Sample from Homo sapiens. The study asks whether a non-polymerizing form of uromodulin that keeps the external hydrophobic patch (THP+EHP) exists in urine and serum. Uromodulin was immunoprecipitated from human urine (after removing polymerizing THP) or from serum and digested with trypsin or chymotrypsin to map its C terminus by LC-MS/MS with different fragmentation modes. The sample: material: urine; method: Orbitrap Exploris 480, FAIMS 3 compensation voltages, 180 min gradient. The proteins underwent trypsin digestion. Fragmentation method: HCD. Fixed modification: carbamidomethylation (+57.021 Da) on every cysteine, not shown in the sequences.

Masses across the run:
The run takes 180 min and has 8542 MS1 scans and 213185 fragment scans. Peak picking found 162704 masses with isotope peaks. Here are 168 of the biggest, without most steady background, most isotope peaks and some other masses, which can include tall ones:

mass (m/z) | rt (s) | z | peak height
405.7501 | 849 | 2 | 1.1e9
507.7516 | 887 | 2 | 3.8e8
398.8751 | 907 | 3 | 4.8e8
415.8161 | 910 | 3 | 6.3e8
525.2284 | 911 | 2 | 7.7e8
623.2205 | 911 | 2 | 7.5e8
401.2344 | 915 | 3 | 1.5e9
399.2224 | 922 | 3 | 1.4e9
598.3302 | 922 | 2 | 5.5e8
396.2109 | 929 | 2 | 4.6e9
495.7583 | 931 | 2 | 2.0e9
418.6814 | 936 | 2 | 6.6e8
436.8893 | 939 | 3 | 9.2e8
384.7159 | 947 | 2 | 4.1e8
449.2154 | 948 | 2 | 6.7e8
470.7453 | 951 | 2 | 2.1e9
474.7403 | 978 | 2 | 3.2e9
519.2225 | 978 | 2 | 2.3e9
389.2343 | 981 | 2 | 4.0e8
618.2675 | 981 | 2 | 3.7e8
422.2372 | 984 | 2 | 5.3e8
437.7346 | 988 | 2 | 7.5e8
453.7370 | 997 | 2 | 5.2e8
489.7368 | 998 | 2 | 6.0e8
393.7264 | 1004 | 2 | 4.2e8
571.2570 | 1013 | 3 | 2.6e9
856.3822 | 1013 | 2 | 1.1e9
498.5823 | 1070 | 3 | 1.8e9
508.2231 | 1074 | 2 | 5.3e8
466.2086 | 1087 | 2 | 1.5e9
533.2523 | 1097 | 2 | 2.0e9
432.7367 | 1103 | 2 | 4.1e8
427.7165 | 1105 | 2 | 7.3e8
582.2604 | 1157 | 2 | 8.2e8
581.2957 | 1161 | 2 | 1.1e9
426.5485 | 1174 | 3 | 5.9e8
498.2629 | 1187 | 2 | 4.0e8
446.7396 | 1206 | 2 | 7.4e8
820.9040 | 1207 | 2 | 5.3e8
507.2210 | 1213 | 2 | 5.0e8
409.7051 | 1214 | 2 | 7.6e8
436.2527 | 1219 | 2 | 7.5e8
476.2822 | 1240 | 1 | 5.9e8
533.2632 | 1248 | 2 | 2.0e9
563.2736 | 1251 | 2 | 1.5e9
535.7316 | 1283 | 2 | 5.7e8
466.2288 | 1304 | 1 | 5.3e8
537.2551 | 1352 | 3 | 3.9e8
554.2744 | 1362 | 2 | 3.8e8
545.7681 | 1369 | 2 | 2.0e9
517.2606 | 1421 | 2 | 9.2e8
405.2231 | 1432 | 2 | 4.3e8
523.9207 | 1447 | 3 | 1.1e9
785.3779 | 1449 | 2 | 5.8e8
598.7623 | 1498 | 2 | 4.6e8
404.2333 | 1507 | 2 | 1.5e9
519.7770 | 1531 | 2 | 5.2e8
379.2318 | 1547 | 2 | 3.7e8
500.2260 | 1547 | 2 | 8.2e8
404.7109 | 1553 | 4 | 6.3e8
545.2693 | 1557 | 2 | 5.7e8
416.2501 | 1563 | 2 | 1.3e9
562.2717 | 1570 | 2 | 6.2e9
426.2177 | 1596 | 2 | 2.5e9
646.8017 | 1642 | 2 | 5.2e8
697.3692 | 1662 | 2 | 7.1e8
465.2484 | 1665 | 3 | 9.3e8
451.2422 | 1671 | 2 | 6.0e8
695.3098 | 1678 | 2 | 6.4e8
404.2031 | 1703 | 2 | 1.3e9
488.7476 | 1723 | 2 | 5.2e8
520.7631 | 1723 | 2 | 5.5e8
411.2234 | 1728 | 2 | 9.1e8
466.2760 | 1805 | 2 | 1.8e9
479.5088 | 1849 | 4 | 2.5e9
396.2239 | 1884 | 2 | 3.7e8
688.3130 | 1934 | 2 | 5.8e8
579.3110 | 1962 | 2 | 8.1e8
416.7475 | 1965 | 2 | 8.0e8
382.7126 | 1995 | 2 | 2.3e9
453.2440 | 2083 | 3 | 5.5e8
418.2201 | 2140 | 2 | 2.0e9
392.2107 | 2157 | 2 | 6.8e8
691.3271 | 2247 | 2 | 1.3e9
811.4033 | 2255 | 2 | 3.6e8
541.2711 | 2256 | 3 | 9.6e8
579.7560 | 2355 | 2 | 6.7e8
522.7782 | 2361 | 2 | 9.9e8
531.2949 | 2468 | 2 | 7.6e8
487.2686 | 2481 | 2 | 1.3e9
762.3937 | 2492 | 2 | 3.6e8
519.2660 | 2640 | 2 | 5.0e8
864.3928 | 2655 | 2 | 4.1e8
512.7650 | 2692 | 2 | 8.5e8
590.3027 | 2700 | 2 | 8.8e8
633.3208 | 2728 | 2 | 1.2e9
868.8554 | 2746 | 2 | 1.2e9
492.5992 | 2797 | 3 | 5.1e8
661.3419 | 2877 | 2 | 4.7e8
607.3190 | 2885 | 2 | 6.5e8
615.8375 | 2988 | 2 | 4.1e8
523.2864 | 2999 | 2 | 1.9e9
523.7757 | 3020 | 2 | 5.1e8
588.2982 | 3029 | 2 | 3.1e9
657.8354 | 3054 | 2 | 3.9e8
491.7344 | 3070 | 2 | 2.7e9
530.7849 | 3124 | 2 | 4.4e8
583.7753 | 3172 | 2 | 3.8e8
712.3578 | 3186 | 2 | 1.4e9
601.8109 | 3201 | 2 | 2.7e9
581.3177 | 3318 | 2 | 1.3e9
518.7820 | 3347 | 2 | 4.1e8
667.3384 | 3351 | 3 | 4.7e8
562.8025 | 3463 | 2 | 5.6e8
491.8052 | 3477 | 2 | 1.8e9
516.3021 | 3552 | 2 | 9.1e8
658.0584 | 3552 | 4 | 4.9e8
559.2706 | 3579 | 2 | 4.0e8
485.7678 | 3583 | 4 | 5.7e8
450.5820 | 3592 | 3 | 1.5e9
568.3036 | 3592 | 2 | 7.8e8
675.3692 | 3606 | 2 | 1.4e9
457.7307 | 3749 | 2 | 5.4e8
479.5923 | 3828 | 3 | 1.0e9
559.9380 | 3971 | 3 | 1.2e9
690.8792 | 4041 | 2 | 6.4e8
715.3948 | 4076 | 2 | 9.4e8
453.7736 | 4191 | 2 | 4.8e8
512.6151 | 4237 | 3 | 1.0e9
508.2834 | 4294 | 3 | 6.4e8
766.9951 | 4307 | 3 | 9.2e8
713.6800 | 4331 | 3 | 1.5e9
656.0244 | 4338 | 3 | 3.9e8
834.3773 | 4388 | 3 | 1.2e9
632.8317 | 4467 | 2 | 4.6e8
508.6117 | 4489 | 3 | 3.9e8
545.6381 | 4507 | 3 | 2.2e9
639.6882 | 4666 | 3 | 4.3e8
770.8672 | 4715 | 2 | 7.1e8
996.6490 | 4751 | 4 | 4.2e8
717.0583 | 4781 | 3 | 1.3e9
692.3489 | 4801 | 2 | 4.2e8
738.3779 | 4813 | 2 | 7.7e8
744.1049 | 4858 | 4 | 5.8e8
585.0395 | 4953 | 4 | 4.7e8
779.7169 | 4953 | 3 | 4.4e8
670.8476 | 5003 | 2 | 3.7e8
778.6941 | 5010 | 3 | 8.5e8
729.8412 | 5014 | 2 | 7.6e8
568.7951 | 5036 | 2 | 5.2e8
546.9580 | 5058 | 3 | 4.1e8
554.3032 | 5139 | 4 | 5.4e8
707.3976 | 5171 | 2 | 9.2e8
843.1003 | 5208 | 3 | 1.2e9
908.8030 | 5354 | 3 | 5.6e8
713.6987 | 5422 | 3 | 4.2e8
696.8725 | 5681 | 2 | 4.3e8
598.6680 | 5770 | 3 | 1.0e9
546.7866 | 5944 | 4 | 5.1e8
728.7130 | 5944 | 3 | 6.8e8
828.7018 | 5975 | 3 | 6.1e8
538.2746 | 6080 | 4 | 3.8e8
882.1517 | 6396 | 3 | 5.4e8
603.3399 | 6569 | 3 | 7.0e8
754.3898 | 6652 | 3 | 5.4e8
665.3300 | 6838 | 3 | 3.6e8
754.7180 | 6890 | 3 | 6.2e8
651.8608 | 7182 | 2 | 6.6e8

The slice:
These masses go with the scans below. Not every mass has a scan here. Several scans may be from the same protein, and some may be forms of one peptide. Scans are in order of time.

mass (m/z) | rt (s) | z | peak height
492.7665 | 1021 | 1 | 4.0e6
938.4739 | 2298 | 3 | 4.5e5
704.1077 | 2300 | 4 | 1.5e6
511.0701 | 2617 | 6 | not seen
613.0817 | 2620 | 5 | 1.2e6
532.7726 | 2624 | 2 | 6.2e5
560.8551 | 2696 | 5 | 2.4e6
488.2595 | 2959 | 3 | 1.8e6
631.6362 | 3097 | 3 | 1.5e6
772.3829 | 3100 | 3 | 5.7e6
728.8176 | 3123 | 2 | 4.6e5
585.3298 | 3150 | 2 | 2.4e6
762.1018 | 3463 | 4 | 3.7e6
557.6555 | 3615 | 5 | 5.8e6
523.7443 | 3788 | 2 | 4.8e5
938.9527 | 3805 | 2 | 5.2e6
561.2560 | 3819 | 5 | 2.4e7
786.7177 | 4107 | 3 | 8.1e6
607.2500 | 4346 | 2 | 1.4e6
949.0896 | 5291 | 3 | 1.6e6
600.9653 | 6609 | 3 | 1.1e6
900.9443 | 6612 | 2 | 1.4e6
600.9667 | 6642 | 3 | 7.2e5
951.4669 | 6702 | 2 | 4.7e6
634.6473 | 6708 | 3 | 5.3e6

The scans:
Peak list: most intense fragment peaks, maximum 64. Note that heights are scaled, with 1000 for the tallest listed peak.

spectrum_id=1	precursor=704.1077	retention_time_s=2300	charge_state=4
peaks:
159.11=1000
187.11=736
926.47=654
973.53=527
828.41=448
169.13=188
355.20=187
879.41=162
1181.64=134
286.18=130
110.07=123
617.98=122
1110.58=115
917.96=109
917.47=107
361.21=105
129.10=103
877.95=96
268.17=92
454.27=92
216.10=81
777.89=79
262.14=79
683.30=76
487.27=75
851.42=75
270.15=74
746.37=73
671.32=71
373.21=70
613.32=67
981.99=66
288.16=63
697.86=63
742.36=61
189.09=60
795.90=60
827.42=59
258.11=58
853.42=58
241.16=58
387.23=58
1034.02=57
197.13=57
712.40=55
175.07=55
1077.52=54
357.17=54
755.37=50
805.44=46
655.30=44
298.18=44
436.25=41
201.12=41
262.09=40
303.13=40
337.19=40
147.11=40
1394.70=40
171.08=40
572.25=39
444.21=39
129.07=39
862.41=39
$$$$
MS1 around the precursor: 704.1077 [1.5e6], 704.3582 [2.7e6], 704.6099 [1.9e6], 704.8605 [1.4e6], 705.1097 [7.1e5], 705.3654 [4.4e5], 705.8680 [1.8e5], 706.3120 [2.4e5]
Plausible peptides:
#1 SVVSVTSSSQPVTCNVAHPATNTKVDK (confidence 99%)
Peaks accounted for:
147.11  y1
262.14  y2
361.21  y3
805.44  y7
973.53  y9
487.27  y9²⁺
1110.58  y10
1181.64  y11
777.89  y14²⁺
828.41  y15²⁺
877.95  y16²⁺
926.47  y17²⁺
617.98  y17³⁺
1034.02  y19²⁺
1077.52  y20²⁺
187.11  b2
286.18  b3
373.21  b4
851.42  b25³⁺
129.10  y1-H2O
917.47  y17-H2O²⁺
917.96  y17-NH3²⁺
981.99  y18-NH3²⁺
268.17  b3-H2O
355.20  b4-H2O
454.27  b5-H2O
159.11  a2
169.13  int. PV-CO
171.08  int. TS-H2O
175.07  int. SS
189.09  int. TS
197.13  int. PV
201.12  int. VT
216.10  int. SQ
262.09  int. TC
270.15  int. PAT
288.16  int. SVT
298.18  int. PVT
303.13  int. SSQ
572.25  int. PVTCN
671.32  int. PVTCNV
110.07  imm. H

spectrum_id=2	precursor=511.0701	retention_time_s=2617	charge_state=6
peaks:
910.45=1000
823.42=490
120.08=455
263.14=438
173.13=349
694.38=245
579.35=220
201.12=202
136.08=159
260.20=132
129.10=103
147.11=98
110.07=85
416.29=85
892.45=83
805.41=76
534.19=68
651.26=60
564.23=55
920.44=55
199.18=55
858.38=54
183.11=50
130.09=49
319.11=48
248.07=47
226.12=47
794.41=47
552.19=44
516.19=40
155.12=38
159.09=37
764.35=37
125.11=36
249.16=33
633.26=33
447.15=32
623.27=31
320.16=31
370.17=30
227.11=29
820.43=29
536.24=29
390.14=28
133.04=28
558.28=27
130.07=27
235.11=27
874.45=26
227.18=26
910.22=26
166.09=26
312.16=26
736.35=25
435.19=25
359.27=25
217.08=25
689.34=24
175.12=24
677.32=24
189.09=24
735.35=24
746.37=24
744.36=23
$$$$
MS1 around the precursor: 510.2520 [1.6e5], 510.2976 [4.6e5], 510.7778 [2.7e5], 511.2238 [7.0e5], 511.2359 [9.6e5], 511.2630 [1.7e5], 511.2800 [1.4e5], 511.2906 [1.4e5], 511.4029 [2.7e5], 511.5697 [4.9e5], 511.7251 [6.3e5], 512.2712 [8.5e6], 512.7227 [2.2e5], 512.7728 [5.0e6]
Plausible peptides:
#1 SRWQEGNVFSCSVM[Oxidation]HEALHNHYTQK (confidence 90%)
Source protein: Immunoglobulin heavy constant gamma 4 (IGHG4, P01861)
Peaks accounted for:
147.11  y1
226.12  y5³⁺
689.34  y11²⁺
735.35  y18³⁺
558.28  b4
744.36  b6
858.38  b7
129.10  y1-H2O
130.09  y1-NH3
227.11  b2-NH3
110.07  imm. H
120.08  imm. F
133.04  imm. C(cam)
136.08  imm. Y
159.09  imm. W

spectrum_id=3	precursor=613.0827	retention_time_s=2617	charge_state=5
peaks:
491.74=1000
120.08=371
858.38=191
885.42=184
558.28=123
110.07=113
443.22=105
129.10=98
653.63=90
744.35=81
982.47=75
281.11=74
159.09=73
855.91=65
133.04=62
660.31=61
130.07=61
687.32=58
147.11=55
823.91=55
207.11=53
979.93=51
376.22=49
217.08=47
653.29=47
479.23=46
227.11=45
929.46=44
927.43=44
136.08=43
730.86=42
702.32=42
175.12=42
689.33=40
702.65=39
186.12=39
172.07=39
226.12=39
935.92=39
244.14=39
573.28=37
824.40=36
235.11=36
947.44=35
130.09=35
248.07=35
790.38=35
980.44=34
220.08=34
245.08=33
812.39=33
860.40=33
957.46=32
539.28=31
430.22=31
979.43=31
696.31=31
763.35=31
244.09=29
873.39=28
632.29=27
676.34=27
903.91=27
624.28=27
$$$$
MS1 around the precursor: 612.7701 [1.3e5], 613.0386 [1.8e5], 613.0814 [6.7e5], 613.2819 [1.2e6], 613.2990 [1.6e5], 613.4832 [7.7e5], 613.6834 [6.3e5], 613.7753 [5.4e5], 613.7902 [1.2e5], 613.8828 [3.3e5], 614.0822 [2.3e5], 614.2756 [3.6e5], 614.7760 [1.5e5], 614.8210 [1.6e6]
The same neutral mass as scan 2, at another charge and at about the same time. Recurring here: scan 2's b4, b6, b7, y1, y5³⁺ and y11²⁺.
Plausible peptides:
#1 SRWQEGNVFSCSVM[Oxidation]HEALHNHYTQK (confidence 99%)
Source protein: Immunoglobulin heavy constant gamma 4 (IGHG4, P01861)
Peaks accounted for:
147.11  y1
376.22  y3
539.28  y4
676.34  y5
226.12  y5³⁺
790.38  y6
689.33  y11²⁺
812.39  y13²⁺
855.91  y14²⁺
935.92  y15²⁺
624.28  y15³⁺
979.43  y16²⁺
653.29  y16³⁺
702.32  y17³⁺
244.14  b2
430.22  b3
558.28  b4
687.32  b5
744.35  b6
858.38  b7
957.46  b8
479.23  b8²⁺
129.10  y1-H2O
130.09  y1-NH3
823.91  y14-CH4SO²⁺
947.44  y16-CH4SO²⁺
227.11  b2-NH3
929.46  a8
172.07  int. GN
207.11  int. FS-CO
220.08  int. SC-CO
235.11  int. FS
248.07  int. SC
110.07  imm. H
120.08  imm. F
133.04  imm. C(cam)
136.08  imm. Y
159.09  imm. W
653.63  y16³⁺ 13C
979.93  y16²⁺ 13C

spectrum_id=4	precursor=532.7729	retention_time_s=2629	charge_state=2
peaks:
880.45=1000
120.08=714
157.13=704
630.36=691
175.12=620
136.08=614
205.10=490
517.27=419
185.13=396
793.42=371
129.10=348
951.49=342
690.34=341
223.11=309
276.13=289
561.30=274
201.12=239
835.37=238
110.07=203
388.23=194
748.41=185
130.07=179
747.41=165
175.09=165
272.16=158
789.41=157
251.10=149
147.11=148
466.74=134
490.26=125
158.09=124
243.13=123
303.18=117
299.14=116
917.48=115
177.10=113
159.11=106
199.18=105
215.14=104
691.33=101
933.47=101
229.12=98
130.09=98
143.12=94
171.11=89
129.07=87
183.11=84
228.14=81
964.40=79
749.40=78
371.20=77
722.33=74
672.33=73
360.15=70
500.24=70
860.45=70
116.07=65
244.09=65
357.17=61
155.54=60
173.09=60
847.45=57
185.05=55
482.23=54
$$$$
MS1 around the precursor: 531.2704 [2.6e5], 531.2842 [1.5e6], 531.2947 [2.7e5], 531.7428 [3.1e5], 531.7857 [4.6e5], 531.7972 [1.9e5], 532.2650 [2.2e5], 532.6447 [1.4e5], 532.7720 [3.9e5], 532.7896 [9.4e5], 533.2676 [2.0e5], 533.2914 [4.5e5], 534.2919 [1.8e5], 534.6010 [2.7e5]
Plausible peptides:
#1 FGAVEAISDR (confidence 99%)
Source protein: Cathepsin B (CTSB, P07858)
Peaks accounted for:
175.12  y1
490.26  y4
561.30  y5
690.34  y6
789.41  y7
860.45  y8
917.48  y9
205.10  b2
276.13  b3
158.09  y1-NH3
360.15  y3-NH3
672.33  y6-H2O
177.10  a2
228.14  int. GAV
120.08  imm. F

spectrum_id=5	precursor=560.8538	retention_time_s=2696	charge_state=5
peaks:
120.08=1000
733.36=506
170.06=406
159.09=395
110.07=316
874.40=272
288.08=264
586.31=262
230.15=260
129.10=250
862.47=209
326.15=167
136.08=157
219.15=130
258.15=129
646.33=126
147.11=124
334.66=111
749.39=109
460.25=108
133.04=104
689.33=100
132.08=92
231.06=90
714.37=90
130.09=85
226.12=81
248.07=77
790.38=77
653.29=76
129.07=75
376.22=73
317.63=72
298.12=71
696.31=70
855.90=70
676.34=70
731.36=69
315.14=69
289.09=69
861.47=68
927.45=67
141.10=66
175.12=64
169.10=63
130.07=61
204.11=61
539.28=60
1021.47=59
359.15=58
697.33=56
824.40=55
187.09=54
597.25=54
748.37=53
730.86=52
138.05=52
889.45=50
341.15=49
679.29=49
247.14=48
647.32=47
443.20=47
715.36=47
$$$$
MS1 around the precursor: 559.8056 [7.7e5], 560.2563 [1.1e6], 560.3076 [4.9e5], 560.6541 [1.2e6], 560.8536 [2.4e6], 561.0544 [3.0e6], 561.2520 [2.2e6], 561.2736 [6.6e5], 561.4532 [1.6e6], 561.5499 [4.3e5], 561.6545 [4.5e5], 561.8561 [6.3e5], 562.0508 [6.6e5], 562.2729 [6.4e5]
Relative to scan 2, this peptide measures about 261.14 Da lighter. Recurring here: that scan's y1, y5³⁺ and y11²⁺.
Plausible peptides:
#1 WQE[Dehydrated]GNVFSCSVM[Oxidation]HEALHNHYTQK (confidence 80%)
Source protein: Immunoglobulin heavy constant gamma 4 (IGHG4, P01861), if the peptide is right
Peaks accounted for:
147.11  y1
376.22  y3
539.28  y4
676.34  y5
226.12  y5³⁺
790.38  y6
927.45  y7
689.33  y11²⁺
855.90  y14²⁺
653.29  y16³⁺
315.14  b2
597.25  b5
696.31  b6
129.10  y1-H2O
130.09  y1-NH3
258.15  y2-NH3
298.12  b2-NH3
679.29  b6-NH3
110.07  imm. H
120.08  imm. F
133.04  imm. C(cam)
136.08  imm. Y
159.09  imm. W

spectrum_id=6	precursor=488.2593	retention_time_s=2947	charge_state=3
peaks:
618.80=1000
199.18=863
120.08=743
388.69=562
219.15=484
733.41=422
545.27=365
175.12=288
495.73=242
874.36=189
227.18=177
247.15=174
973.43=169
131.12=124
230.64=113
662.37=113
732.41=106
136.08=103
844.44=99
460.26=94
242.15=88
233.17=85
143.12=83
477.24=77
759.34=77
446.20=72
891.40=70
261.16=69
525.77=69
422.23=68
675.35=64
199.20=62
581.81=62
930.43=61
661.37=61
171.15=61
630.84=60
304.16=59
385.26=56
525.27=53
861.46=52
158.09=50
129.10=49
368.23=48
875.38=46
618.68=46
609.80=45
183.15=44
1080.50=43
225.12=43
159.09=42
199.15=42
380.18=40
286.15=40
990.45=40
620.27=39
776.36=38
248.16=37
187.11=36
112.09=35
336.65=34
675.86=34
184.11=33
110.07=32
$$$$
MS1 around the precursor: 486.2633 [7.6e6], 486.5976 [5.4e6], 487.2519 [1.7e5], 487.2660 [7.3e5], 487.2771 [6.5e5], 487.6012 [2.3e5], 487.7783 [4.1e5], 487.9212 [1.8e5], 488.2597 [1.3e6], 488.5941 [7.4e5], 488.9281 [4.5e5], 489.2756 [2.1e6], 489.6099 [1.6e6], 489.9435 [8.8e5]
Plausible peptides:
#1 LIFVVDSNDRER (confidence 99%)
Source protein: ADP-ribosylation factor 1 (ARF1, P84077) (or a close relative)
Peaks accounted for:
175.12  y1
304.16  y2
460.26  y3
230.64  y3²⁺
776.36  y6
388.69  y6²⁺
891.40  y7
446.20  y7²⁺
990.45  y8
495.73  y8²⁺
545.27  y9²⁺
618.80  y10²⁺
675.35  y11²⁺
227.18  b2
158.09  y1-NH3
286.15  y2-H2O
336.65  y5-NH3²⁺
759.34  y6-NH3
874.36  y7-NH3
973.43  y8-NH3
609.80  y10-H2O²⁺
199.18  a2
171.15  int. VV-CO
199.15  int. VV
219.15  int. FV-CO
233.17  int. IF-CO
247.15  int. FV
261.16  int. IF
112.09  imm. R-NH3
120.08  imm. F

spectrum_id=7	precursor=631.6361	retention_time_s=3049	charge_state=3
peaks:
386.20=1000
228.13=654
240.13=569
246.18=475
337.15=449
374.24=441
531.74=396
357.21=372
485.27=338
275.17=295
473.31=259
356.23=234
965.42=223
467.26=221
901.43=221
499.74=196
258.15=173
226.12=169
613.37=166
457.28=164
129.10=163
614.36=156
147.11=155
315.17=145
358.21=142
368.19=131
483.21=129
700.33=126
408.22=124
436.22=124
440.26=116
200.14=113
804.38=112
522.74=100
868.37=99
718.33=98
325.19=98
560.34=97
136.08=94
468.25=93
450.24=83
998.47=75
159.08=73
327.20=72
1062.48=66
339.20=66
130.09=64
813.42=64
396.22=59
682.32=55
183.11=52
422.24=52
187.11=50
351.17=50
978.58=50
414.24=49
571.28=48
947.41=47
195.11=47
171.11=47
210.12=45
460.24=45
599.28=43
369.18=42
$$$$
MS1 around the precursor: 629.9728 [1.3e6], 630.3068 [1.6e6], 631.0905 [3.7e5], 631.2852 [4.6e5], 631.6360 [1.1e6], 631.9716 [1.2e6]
Plausible peptides:
#1 EPQVYTLPPSQEEM[Oxidation]TK (confidence 90%)
Source protein: Immunoglobulin heavy constant gamma 4 (IGHG4, P01861)
Peaks accounted for:
147.11  y1
868.37  y7
965.42  y8
483.21  y8²⁺
1062.48  y9
531.74  y9²⁺
129.10  y1-H2O
130.09  y1-NH3
460.24  y4-CH4SO
804.38  y7-CH4SO
901.43  y8-CH4SO
947.41  y8-H2O
998.47  y9-CH4SO
499.74  y9-CH4SO²⁺
522.74  y9-H2O²⁺
337.15  b3-H2O
436.22  b4-H2O
599.28  b5-H2O
700.33  b6-H2O
813.42  b7-H2O
136.08  imm. Y

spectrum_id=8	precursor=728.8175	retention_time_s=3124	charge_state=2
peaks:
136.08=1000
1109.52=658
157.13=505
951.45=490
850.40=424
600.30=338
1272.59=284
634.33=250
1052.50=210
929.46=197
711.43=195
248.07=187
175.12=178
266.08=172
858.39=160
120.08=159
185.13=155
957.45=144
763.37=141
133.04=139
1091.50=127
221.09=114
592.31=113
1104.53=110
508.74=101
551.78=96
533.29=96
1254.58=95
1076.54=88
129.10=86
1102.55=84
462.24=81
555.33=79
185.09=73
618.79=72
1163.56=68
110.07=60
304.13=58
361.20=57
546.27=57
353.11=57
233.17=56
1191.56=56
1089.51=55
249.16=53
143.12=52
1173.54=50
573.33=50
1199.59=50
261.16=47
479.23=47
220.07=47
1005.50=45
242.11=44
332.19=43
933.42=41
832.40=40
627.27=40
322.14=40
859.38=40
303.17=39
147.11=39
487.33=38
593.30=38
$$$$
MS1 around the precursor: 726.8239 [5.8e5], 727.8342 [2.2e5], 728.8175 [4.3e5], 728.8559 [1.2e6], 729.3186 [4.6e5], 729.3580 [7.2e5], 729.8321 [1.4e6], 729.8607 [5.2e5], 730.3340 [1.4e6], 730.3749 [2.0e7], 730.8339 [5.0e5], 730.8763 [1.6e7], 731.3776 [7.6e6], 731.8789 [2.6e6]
Compared with scan 3, this peptide measures about 1604.76 Da lighter. Shared peaks include scan 3's b7, b8 and b8²⁺.
Plausible peptides:
#1 SRWQEGNVFSCS (confidence 75%)
Source protein: Immunoglobulin heavy constant gamma 4 (IGHG4, P01861), if the peptide is right
Peaks accounted for:
266.08  y2
353.11  y3
858.39  b7
957.45  b8
479.23  b8²⁺
1104.53  b9
1191.56  b10
248.07  y2-H2O
1173.54  b10-H2O
929.46  a8
1076.54  a9
1163.56  a10
120.08  imm. F
133.04  imm. C(cam)

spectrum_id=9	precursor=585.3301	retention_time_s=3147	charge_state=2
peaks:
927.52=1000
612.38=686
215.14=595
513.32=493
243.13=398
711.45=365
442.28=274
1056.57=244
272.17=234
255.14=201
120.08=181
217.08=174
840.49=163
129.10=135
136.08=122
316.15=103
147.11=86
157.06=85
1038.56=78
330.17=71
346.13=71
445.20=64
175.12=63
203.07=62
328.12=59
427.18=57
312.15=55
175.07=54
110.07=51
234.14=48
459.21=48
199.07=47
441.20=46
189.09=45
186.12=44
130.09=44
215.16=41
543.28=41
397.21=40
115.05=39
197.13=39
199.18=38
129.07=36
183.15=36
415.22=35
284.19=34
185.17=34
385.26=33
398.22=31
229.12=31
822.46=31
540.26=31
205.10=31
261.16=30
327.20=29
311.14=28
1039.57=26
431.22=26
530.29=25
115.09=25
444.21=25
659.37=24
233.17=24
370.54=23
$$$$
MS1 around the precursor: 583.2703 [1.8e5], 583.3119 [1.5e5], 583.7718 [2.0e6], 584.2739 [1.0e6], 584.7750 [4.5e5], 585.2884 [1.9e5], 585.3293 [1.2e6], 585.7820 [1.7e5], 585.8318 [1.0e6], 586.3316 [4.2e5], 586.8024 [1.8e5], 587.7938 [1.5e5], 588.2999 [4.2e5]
Plausible peptides:
#1 IESEVVAGIPR (confidence 99%)
Source protein: Cathepsin B (CTSB, P07858)
Peaks accounted for:
175.12  y1
272.17  y2
442.28  y4
513.32  y5
612.38  y6
711.45  y7
840.49  y8
927.52  y9
1056.57  y10
243.13  b2
330.17  b3
459.21  b4
255.14  y2-NH3
1038.56  y10-H2O
312.15  b3-H2O
441.20  b4-H2O
540.26  b5-H2O
215.14  a2
431.22  a4
129.07  int. AG
189.09  int. ES-CO
199.07  int. ES-H2O
217.08  int. ES
229.12  int. EV
316.15  int. SEV
327.20  int. VVAG
328.12  int. ESE-H2O
346.13  int. ESE
415.22  int. SEVV
445.20  int. ESEV

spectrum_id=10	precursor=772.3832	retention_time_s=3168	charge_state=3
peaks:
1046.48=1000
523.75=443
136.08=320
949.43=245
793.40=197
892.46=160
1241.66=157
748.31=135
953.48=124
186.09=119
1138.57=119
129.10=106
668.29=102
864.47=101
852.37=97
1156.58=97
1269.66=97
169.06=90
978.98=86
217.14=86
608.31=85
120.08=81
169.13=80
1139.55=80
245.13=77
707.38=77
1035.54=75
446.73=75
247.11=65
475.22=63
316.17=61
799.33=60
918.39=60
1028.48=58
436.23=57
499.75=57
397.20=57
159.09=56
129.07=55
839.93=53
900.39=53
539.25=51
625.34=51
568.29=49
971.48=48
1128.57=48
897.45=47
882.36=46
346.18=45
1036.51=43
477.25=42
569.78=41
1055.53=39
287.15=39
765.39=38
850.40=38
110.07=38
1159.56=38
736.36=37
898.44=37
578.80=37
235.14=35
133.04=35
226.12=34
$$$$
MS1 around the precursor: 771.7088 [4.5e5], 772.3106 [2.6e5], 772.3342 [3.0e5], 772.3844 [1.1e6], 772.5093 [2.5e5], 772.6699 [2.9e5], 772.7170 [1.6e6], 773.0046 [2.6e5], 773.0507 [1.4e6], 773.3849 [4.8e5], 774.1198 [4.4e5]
Plausible peptides:
#1 GQPREPQVYTLPPSQEEMTK (confidence 99%)
Source protein: Immunoglobulin heavy constant gamma 4 (IGHG4, P01861)
Peaks accounted for:
852.37  y7
949.43  y8
475.22  y8²⁺
1046.48  y9
523.75  y9²⁺
1159.56  y10
186.09  b2
568.29  b5
793.40  b7
397.20  b7²⁺
892.46  b8
446.73  b8²⁺
1055.53  b9
1156.58  b10
578.80  b10²⁺
1269.66  b11
839.93  b15²⁺
129.10  y1-H2O
1028.48  y9-H2O
169.06  b2-NH3
1138.57  b10-H2O
1139.55  b10-NH3
864.47  a8
1241.66  a11
226.12  int. QP
539.25  int. PPSQE
608.31  int. PREPQ
668.29  int. PPSQEE
136.08  imm. Y

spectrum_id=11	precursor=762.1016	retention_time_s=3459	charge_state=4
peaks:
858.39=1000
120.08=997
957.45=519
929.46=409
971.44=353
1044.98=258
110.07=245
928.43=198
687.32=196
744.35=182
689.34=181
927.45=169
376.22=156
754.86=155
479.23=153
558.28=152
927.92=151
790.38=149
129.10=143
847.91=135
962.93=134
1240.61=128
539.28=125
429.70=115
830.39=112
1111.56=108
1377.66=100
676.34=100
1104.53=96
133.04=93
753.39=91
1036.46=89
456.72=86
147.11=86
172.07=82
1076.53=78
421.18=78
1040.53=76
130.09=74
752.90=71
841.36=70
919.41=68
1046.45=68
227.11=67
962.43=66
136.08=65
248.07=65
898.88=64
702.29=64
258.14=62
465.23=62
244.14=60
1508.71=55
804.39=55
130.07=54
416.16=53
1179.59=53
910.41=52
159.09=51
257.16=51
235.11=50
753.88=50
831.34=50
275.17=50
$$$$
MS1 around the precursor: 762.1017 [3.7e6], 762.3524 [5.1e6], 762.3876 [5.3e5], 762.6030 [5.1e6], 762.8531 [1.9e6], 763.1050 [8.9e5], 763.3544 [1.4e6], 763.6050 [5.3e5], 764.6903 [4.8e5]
Relative to scan 2, the neutral mass is about 16.00 Da lighter. Shared peaks include scan 2's b4, b6, b7, y1 and y11²⁺.
Plausible peptides:
#1 SRWQEGNVFSCSVMHEALHNHYTQK (confidence 99%)
Source protein: Immunoglobulin heavy constant gamma 4 (IGHG4, P01861)
Peaks accounted for:
147.11  y1
275.17  y2
376.22  y3
539.28  y4
676.34  y5
790.38  y6
927.45  y7
1040.53  y8
1111.56  y9
1240.61  y10
1377.66  y11
689.34  y11²⁺
1508.71  y12
754.86  y12²⁺
804.39  y13²⁺
847.91  y14²⁺
927.92  y15²⁺
971.44  y16²⁺
1044.98  y17²⁺
244.14  b2
558.28  b4
687.32  b5
744.35  b6
858.39  b7
429.70  b7²⁺
957.45  b8
479.23  b8²⁺
1104.53  b9
129.10  y1-H2O
130.09  y1-NH3
257.16  y2-H2O
258.14  y2-NH3
910.41  y7-NH3
919.41  y15-NH3²⁺
962.43  y16-H2O²⁺
962.93  y16-NH3²⁺
1036.46  y17-NH3²⁺
227.11  b2-NH3
841.36  b7-NH3
421.18  b7-NH3²⁺
830.39  a7
929.46  a8
1076.53  a9
172.07  int. GN
235.11  int. FS
248.07  int. SC
110.07  imm. H
120.08  imm. F
133.04  imm. C(cam)
136.08  imm. Y
159.09  imm. W
928.43  y15²⁺ 13C

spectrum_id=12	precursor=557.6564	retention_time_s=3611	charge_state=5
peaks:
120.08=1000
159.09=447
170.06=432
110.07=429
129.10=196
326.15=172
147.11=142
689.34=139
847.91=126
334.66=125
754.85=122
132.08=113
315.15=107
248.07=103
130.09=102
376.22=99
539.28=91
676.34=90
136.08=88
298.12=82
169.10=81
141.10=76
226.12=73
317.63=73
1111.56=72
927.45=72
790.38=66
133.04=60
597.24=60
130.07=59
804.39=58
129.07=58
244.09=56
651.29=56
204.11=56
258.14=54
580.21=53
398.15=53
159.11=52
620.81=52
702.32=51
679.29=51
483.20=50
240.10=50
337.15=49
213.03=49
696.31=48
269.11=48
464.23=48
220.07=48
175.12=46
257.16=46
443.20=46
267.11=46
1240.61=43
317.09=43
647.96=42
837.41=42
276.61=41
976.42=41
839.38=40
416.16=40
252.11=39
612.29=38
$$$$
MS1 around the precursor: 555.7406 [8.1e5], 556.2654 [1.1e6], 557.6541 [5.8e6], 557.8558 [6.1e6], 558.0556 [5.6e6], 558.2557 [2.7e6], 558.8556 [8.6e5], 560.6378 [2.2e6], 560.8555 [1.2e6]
Against scan 11, the neutral mass is about 261.13 Da lighter. Shared peaks include that scan's y6, y7, y9, y10, y11²⁺, y12²⁺, y13²⁺ and y14²⁺. Moved by the same mass: scan 11's b7 to 597.24 (b5 here), b8 to 696.31 (b6 here).
Plausible peptides:
#1 WQE[Dehydrated]GNVFSCSVMHEALHNHYTQK (confidence 85%)
Source protein: Immunoglobulin heavy constant gamma 4 (IGHG4, P01861)
Peaks accounted for:
147.11  y1
376.22  y3
539.28  y4
676.34  y5
226.12  y5³⁺
790.38  y6
927.45  y7
464.23  y7²⁺
1111.56  y9
1240.61  y10
620.81  y10²⁺
689.34  y11²⁺
754.85  y12²⁺
804.39  y13²⁺
847.91  y14²⁺
647.96  y16³⁺
315.15  b2
483.20  b4
597.24  b5
696.31  b6
129.10  y1-H2O
130.09  y1-NH3
257.16  y2-H2O
258.14  y2-NH3
612.29  y10-NH3²⁺
298.12  b2-NH3
679.29  b6-NH3
220.07  int. SC-CO
240.10  int. QE[Dehydrated]
248.07  int. SC
252.11  int. HN
267.11  int. HE
269.11  int. MH
398.15  int. MHE
110.07  imm. H
120.08  imm. F
133.04  imm. C(cam)
136.08  imm. Y
159.09  imm. W

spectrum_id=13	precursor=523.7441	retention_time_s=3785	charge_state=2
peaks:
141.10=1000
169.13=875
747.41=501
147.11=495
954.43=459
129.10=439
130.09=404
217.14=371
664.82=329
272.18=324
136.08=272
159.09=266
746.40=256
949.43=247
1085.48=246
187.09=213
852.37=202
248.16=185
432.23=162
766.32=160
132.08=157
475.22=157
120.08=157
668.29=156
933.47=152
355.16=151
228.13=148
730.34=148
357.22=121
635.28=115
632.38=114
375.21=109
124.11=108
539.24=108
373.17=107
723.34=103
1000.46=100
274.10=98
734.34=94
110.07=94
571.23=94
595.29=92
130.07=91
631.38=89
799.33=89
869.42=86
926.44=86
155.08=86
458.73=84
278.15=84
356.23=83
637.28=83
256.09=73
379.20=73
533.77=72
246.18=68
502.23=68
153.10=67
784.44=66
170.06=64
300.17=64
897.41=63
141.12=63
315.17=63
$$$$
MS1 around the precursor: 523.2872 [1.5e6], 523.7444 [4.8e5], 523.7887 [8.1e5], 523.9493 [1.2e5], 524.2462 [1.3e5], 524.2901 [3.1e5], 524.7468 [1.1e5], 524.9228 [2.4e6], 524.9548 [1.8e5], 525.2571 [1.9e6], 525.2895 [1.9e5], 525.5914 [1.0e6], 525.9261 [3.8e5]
Compared with scan 10, this peptide measures about 1268.65 Da lighter. Recurring here: that scan's y7, y8 and y8²⁺.
Plausible peptides:
#1 PPSQEEMTK (confidence 99%)
Source protein: Immunoglobulin heavy constant gamma 4 (IGHG4, P01861)
Peaks accounted for:
147.11  y1
248.16  y2
379.20  y3
637.28  y5
852.37  y7
949.43  y8
475.22  y8²⁺
539.24  b5
668.29  b6
799.33  b7
129.10  y1-H2O
130.09  y1-NH3

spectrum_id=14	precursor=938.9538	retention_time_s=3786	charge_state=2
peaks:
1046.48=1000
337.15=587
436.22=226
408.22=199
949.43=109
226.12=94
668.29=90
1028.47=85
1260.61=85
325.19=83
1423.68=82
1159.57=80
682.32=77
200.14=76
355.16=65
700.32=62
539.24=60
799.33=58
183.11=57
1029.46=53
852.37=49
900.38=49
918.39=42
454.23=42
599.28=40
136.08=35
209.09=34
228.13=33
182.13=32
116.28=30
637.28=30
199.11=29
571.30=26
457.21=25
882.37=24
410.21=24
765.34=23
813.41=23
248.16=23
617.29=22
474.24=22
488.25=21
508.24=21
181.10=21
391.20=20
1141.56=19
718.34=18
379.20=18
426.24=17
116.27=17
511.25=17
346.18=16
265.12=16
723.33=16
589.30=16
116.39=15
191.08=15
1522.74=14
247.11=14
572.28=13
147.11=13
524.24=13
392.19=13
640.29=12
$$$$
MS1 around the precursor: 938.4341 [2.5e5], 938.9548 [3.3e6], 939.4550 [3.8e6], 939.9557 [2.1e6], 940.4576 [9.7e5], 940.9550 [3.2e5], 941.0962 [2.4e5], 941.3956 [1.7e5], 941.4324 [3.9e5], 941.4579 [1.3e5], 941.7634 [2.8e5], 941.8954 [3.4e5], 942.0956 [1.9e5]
Compared with scan 7, this peptide measures about 15.99 Da lighter. Shared peaks include that scan's y1. Shifted by that mass: scan 7's y7 to 852.37, y8 to 949.43, y9 to 1046.48.
Plausible peptides:
#1 EPQVYTLPPSQEEMTK (confidence 99%)
Source protein: Immunoglobulin heavy constant gamma 4 (IGHG4, P01861)
Peaks accounted for:
147.11  y1
248.16  y2
379.20  y3
508.24  y4
637.28  y5
765.34  y6
852.37  y7
949.43  y8
1046.48  y9
1159.57  y10
1260.61  y11
1423.68  y12
1522.74  y13
355.16  b3
454.23  b4
617.29  b5
718.34  b6
1028.47  y9-H2O
1029.46  y9-NH3
1141.56  y10-H2O
209.09  b2-H2O
337.15  b3-H2O
436.22  b4-H2O
599.28  b5-H2O
700.32  b6-H2O
813.41  b7-H2O
199.11  a2
426.24  a4
589.30  a5
200.14  int. QV-CO
226.12  int. PQ
228.13  int. QV
247.11  int. YT-H2O
265.12  int. YT
325.19  int. PQV
391.20  int. QVY
410.21  int. PPSQ
488.25  int. PQVY
539.24  int. PPSQE
668.29  int. PPSQEE
136.08  imm. Y

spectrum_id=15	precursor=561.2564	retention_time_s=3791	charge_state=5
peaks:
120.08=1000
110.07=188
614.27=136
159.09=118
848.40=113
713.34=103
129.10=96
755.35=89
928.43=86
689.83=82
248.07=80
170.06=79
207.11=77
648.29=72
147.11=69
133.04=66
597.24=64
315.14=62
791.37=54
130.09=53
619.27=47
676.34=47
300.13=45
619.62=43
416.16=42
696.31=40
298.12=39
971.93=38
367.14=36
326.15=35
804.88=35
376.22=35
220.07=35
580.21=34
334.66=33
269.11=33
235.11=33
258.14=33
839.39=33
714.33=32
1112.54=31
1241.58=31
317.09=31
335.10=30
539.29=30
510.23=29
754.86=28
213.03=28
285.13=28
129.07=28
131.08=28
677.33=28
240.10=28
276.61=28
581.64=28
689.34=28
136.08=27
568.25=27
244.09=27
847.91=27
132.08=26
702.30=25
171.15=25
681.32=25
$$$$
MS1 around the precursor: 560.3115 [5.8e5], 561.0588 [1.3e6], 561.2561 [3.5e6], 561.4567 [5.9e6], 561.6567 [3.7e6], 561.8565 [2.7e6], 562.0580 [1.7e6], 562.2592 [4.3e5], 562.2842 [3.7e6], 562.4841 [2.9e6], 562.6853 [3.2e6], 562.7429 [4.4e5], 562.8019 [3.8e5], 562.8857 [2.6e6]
Against scan 12, the neutral mass is about 18.00 Da heavier. Recurring here: scan 12's b2, y1, y3, y4, y5, y11²⁺, y12²⁺ and y14²⁺. Shifted by that mass: scan 12's b6 to 714.33.
Plausible peptides:
#1 WQEGNVFSCSVMHEALHNHYTQK (confidence 75%)
#2 WQQGNVFSCSVMHEALHNHYTQK selected as M+1 (confidence 15%)
Source protein: Immunoglobulin heavy constant gamma 4 (IGHG4, P01861), if the peptide is right
Peaks accounted for (first sequence):
147.11  y1
376.22  y3
539.29  y4
676.34  y5
689.34  y11²⁺
754.86  y12²⁺
847.91  y14²⁺
315.14  b2
714.33  b6
129.10  y1-H2O
130.09  y1-NH3
258.14  y2-NH3
839.39  y14-NH3²⁺
298.12  b2-NH3
597.24  b5-H2O
696.31  b6-H2O
207.11  int. FS-CO
220.07  int. SC-CO
235.11  int. FS
248.07  int. SC
269.11  int. MH
317.09  int. SCS-H2O
335.10  int. SCS
110.07  imm. H
120.08  imm. F
133.04  imm. C(cam)
136.08  imm. Y
159.09  imm. W

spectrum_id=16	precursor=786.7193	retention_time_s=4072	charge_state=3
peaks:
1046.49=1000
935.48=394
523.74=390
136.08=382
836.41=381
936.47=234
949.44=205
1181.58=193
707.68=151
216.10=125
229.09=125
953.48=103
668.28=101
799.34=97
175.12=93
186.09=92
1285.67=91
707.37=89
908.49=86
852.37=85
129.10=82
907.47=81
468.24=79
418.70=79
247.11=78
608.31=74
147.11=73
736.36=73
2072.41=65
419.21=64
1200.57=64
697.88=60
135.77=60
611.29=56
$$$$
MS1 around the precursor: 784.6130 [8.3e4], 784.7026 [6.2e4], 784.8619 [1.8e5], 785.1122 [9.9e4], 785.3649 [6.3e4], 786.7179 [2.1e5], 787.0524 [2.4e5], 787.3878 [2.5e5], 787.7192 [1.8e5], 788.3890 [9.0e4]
Plausible peptides:
#1 [Carbamyl]-GQPREPQVYTLPPSQEEMTK (confidence 40%)
Source protein: Immunoglobulin heavy constant gamma 4 (IGHG4, P01861), if the peptide is right
Peaks accounted for:
147.11  y1
852.37  y7
949.44  y8
1046.49  y9
523.74  y9²⁺
229.09  b2
611.29  b5
836.41  b7
418.70  b7²⁺
935.48  b8
468.24  b8²⁺
129.10  y1-H2O
1181.58  b10-H2O
907.47  a8
216.10  int. SQ
608.31  int. PREPQ
668.28  int. PPSQEE
136.08  imm. Y
908.49  a8 13C

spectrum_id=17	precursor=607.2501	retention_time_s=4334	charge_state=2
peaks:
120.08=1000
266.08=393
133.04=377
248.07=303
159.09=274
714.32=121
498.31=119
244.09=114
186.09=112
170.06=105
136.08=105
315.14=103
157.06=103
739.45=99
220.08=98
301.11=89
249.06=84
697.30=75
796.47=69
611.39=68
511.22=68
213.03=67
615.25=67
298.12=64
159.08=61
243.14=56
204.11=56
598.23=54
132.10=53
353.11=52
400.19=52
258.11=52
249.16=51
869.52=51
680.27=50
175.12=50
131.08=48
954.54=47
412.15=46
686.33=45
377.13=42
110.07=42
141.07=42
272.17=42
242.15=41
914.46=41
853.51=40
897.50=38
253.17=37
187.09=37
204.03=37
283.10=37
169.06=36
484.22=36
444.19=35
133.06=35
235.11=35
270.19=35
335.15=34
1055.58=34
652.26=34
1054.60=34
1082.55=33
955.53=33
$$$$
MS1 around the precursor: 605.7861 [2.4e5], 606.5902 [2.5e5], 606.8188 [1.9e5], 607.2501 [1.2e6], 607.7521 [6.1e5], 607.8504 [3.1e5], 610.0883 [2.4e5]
Plausible peptides:
#1 WQEGNVFSCS (confidence 99%)
Source protein: Immunoglobulin heavy constant gamma 4 (IGHG4, P01861)
Peaks accounted for:
266.08  y2
353.11  y3
315.14  b2
444.19  b3
615.25  b5
714.32  b6
248.07  y2-H2O
298.12  b2-NH3
598.23  b5-NH3
697.30  b6-NH3
686.33  a6
258.11  int. QE
283.10  int. EGN-H2O
301.11  int. EGN
400.19  int. EGNV
120.08  imm. F
133.04  imm. C(cam)
159.09  imm. W

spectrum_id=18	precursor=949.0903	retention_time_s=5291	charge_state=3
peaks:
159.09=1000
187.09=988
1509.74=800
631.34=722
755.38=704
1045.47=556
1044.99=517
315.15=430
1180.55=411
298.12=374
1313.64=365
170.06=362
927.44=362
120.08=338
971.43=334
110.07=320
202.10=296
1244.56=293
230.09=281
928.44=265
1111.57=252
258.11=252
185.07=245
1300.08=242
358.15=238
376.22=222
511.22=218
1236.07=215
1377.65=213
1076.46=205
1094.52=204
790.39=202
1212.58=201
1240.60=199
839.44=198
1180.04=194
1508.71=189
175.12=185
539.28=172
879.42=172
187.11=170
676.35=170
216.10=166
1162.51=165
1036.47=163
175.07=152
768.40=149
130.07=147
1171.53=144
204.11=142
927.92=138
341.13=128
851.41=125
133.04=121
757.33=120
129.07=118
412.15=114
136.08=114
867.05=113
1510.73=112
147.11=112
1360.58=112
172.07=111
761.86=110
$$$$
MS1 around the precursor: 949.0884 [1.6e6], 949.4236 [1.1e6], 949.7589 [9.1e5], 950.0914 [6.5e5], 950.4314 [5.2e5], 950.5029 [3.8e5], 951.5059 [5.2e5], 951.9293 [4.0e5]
Plausible peptides:
#1 [Carbamyl]-WQEGNVFSCSVMHEALHNHYTQK (confidence 40%)
Source protein: Immunoglobulin heavy constant gamma 4 (IGHG4, P01861), if the peptide is right
Peaks accounted for:
147.11  y1
376.22  y3
539.28  y4
676.35  y5
790.39  y6
927.44  y7
1111.57  y9
1240.60  y10
1377.65  y11
1508.71  y12
927.92  y15²⁺
971.43  y16²⁺
1044.99  y17²⁺
1094.52  y18²⁺
1180.04  y20²⁺
1244.56  y21²⁺
230.09  b1
358.15  b2
757.33  b6
1036.47  y17-NH3²⁺
1171.53  y20-NH3²⁺
1300.08  y22-NH3²⁺
341.13  b2-NH3
1076.46  b18-H2O²⁺
202.10  a1
172.07  int. GN
187.11  int. SV
258.11  int. QE
110.07  imm. H
120.08  imm. F
133.04  imm. C(cam)
136.08  imm. Y
159.09  imm. W
1180.55  y20²⁺ 13C

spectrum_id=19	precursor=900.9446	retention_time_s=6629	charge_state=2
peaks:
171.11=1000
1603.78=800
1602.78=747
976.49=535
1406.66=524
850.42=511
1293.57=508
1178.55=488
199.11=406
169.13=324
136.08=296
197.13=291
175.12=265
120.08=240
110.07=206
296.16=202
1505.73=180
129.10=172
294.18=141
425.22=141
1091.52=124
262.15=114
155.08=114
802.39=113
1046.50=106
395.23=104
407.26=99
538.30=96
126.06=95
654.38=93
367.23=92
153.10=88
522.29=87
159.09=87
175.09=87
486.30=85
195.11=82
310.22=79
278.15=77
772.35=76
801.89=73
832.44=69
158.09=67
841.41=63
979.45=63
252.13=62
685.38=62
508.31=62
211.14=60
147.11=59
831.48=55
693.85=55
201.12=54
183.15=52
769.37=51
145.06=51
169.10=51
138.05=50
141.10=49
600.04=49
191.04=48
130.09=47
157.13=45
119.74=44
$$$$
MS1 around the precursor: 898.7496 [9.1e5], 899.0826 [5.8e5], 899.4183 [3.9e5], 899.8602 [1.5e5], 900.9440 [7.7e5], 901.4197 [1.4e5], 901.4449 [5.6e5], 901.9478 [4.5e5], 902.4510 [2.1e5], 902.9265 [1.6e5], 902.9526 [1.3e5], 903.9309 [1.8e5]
Plausible peptides:
#1 TPPVLDSDGSFFLYSR (confidence 99%)
Source protein: Immunoglobulin heavy constant gamma 4 (IGHG4, P01861)
Peaks accounted for:
175.12  y1
262.15  y2
538.30  y4
832.44  y6
976.49  y8
1091.52  y9
1178.55  y10
1293.57  y11
1406.66  y12
1505.73  y13
1602.78  y14
801.89  y14²⁺
850.42  y15²⁺
199.11  b2
296.16  b3
395.23  b4
508.31  b5
158.09  y1-NH3
841.41  y15-H2O²⁺
278.15  b3-H2O
171.11  a2
367.23  a4
145.06  int. GS
169.13  int. PV-CO
195.11  int. PP
197.13  int. PV
294.18  int. PPV
407.26  int. PPVL
522.29  int. PPVLD
120.08  imm. F
136.08  imm. Y
1603.78  y14 13C

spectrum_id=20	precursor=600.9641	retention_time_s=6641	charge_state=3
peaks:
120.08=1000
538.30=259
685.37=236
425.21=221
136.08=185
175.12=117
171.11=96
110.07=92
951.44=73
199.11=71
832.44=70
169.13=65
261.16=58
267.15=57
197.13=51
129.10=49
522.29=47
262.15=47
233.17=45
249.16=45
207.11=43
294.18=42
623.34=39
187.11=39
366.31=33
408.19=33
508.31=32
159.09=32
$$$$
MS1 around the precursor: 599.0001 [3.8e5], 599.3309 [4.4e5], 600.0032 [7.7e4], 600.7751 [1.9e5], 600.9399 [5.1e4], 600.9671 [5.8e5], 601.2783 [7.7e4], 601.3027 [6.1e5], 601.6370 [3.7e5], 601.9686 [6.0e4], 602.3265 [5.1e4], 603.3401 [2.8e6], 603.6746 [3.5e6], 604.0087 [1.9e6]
Same neutral mass as scan 19, in a different charge state and at about the same time. The peaks in common include that scan's b2, b5, y1, y2, y4 and y6.
Plausible peptides:
#1 TPPVLDSDGSFFLYSR (confidence 99%)
Source protein: Immunoglobulin heavy constant gamma 4 (IGHG4, P01861)
Peaks accounted for:
175.12  y1
262.15  y2
425.21  y3
538.30  y4
685.37  y5
832.44  y6
199.11  b2
508.31  b5
623.34  b6
408.19  y3-NH3
951.44  b10-H2O
171.11  a2
169.13  int. PV-CO
197.13  int. PV
233.17  int. FL-CO
261.16  int. FL
294.18  int. PPV
120.08  imm. F
136.08  imm. Y

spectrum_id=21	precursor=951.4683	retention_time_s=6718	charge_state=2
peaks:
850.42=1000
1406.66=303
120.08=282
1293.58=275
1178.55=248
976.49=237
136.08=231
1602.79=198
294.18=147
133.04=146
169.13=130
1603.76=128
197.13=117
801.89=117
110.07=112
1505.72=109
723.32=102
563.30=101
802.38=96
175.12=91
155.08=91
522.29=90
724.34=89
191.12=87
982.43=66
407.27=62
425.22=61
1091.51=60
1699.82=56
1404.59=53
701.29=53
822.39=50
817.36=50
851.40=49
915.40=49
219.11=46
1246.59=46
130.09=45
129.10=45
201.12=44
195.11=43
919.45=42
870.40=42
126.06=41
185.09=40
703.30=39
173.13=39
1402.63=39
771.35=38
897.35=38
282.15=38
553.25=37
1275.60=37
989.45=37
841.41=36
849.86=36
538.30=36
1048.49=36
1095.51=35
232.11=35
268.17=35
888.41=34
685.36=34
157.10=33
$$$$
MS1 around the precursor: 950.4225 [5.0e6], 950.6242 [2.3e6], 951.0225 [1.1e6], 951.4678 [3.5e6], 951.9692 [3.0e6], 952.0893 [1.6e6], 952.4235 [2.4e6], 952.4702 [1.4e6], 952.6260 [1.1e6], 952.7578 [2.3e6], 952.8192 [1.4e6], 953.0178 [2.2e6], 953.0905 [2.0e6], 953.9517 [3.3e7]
Compared with scan 19, the neutral mass is about 101.05 Da heavier. Recurring here: that scan's y9, y10, y11, y12, y13, y14, y14²⁺ and y15²⁺.
Plausible peptides:
#1 TTPPVLDSDGSFFLYSR (confidence 99%)
Source protein: Immunoglobulin heavy constant gamma 4 (IGHG4, P01861)
Peaks accounted for:
175.12  y1
425.22  y3
538.30  y4
685.36  y5
976.49  y8
1091.51  y9
1178.55  y10
1293.58  y11
1406.66  y12
1505.72  y13
1602.79  y14
801.89  y14²⁺
1699.82  y15
850.42  y15²⁺
841.41  y15-H2O²⁺
185.09  b2-H2O
282.15  b3-H2O
169.13  int. PV-CO
195.11  int. PP
197.13  int. PV
294.18  int. PPV
407.27  int. PPVL
522.29  int. PPVLD
120.08  imm. F
136.08  imm. Y

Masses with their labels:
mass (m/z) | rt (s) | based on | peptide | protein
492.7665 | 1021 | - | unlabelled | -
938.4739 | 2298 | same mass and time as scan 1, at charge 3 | SVVSVTSSSQPVTCNVAHPATNTKVDK | -
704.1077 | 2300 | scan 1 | SVVSVTSSSQPVTCNVAHPATNTKVDK | -
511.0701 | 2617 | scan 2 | SRWQEGNVFSCSVM[Oxidation]HEALHNHYTQK | IGHG4
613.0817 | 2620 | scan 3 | SRWQEGNVFSCSVM[Oxidation]HEALHNHYTQK | IGHG4
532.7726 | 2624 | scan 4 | FGAVEAISDR | CTSB
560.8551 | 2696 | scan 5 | WQE[Dehydrated]GNVFSCSVM[Oxidation]HEALHNHYTQK (uncertain) | IGHG4, if the peptide is right
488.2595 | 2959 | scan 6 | LIFVVDSNDRER | ARF1 (or a close relative)
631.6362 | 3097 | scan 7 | EPQVYTLPPSQEEM[Oxidation]TK | IGHG4
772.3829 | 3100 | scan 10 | GQPREPQVYTLPPSQEEMTK | IGHG4
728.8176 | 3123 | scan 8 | SRWQEGNVFSCS (uncertain) | IGHG4, if the peptide is right
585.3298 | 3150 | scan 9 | IESEVVAGIPR | CTSB
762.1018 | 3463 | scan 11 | SRWQEGNVFSCSVMHEALHNHYTQK | IGHG4
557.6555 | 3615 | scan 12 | WQE[Dehydrated]GNVFSCSVMHEALHNHYTQK | IGHG4
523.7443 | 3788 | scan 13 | PPSQEEMTK | IGHG4
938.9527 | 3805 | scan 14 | EPQVYTLPPSQEEMTK | IGHG4
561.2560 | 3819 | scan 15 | WQEGNVFSCSVMHEALHNHYTQK (uncertain) | IGHG4, if the peptide is right
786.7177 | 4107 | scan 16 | [Carbamyl]-GQPREPQVYTLPPSQEEMTK (only a guess) | IGHG4, if the peptide is right
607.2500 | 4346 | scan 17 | WQEGNVFSCS | IGHG4
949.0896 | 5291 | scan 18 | [Carbamyl]-WQEGNVFSCSVMHEALHNHYTQK (only a guess) | IGHG4, if the peptide is right
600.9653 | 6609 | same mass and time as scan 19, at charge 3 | TPPVLDSDGSFFLYSR | IGHG4
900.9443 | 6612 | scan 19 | TPPVLDSDGSFFLYSR | IGHG4
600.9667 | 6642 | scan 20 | TPPVLDSDGSFFLYSR | IGHG4
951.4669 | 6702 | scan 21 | TTPPVLDSDGSFFLYSR | IGHG4
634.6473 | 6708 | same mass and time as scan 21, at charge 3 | TTPPVLDSDGSFFLYSR | IGHG4

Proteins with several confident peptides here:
- Scans 2, 3, 7, 10, 11, 12, 13, 14, 17, 19, 20 and 21: 8 peptides of Immunoglobulin heavy constant gamma 4 (IGHG4, P01861). These scans cover residues 221-240, 273-289 and 295-319 of its 396 residues. Scans 5, 8, 15, 16 and 18 may belong here too.
- Scans 4 and 9: 2 peptides of Cathepsin B (CTSB, P07858). These scans cover residues 111-120 and 321-331 of its 339 residues.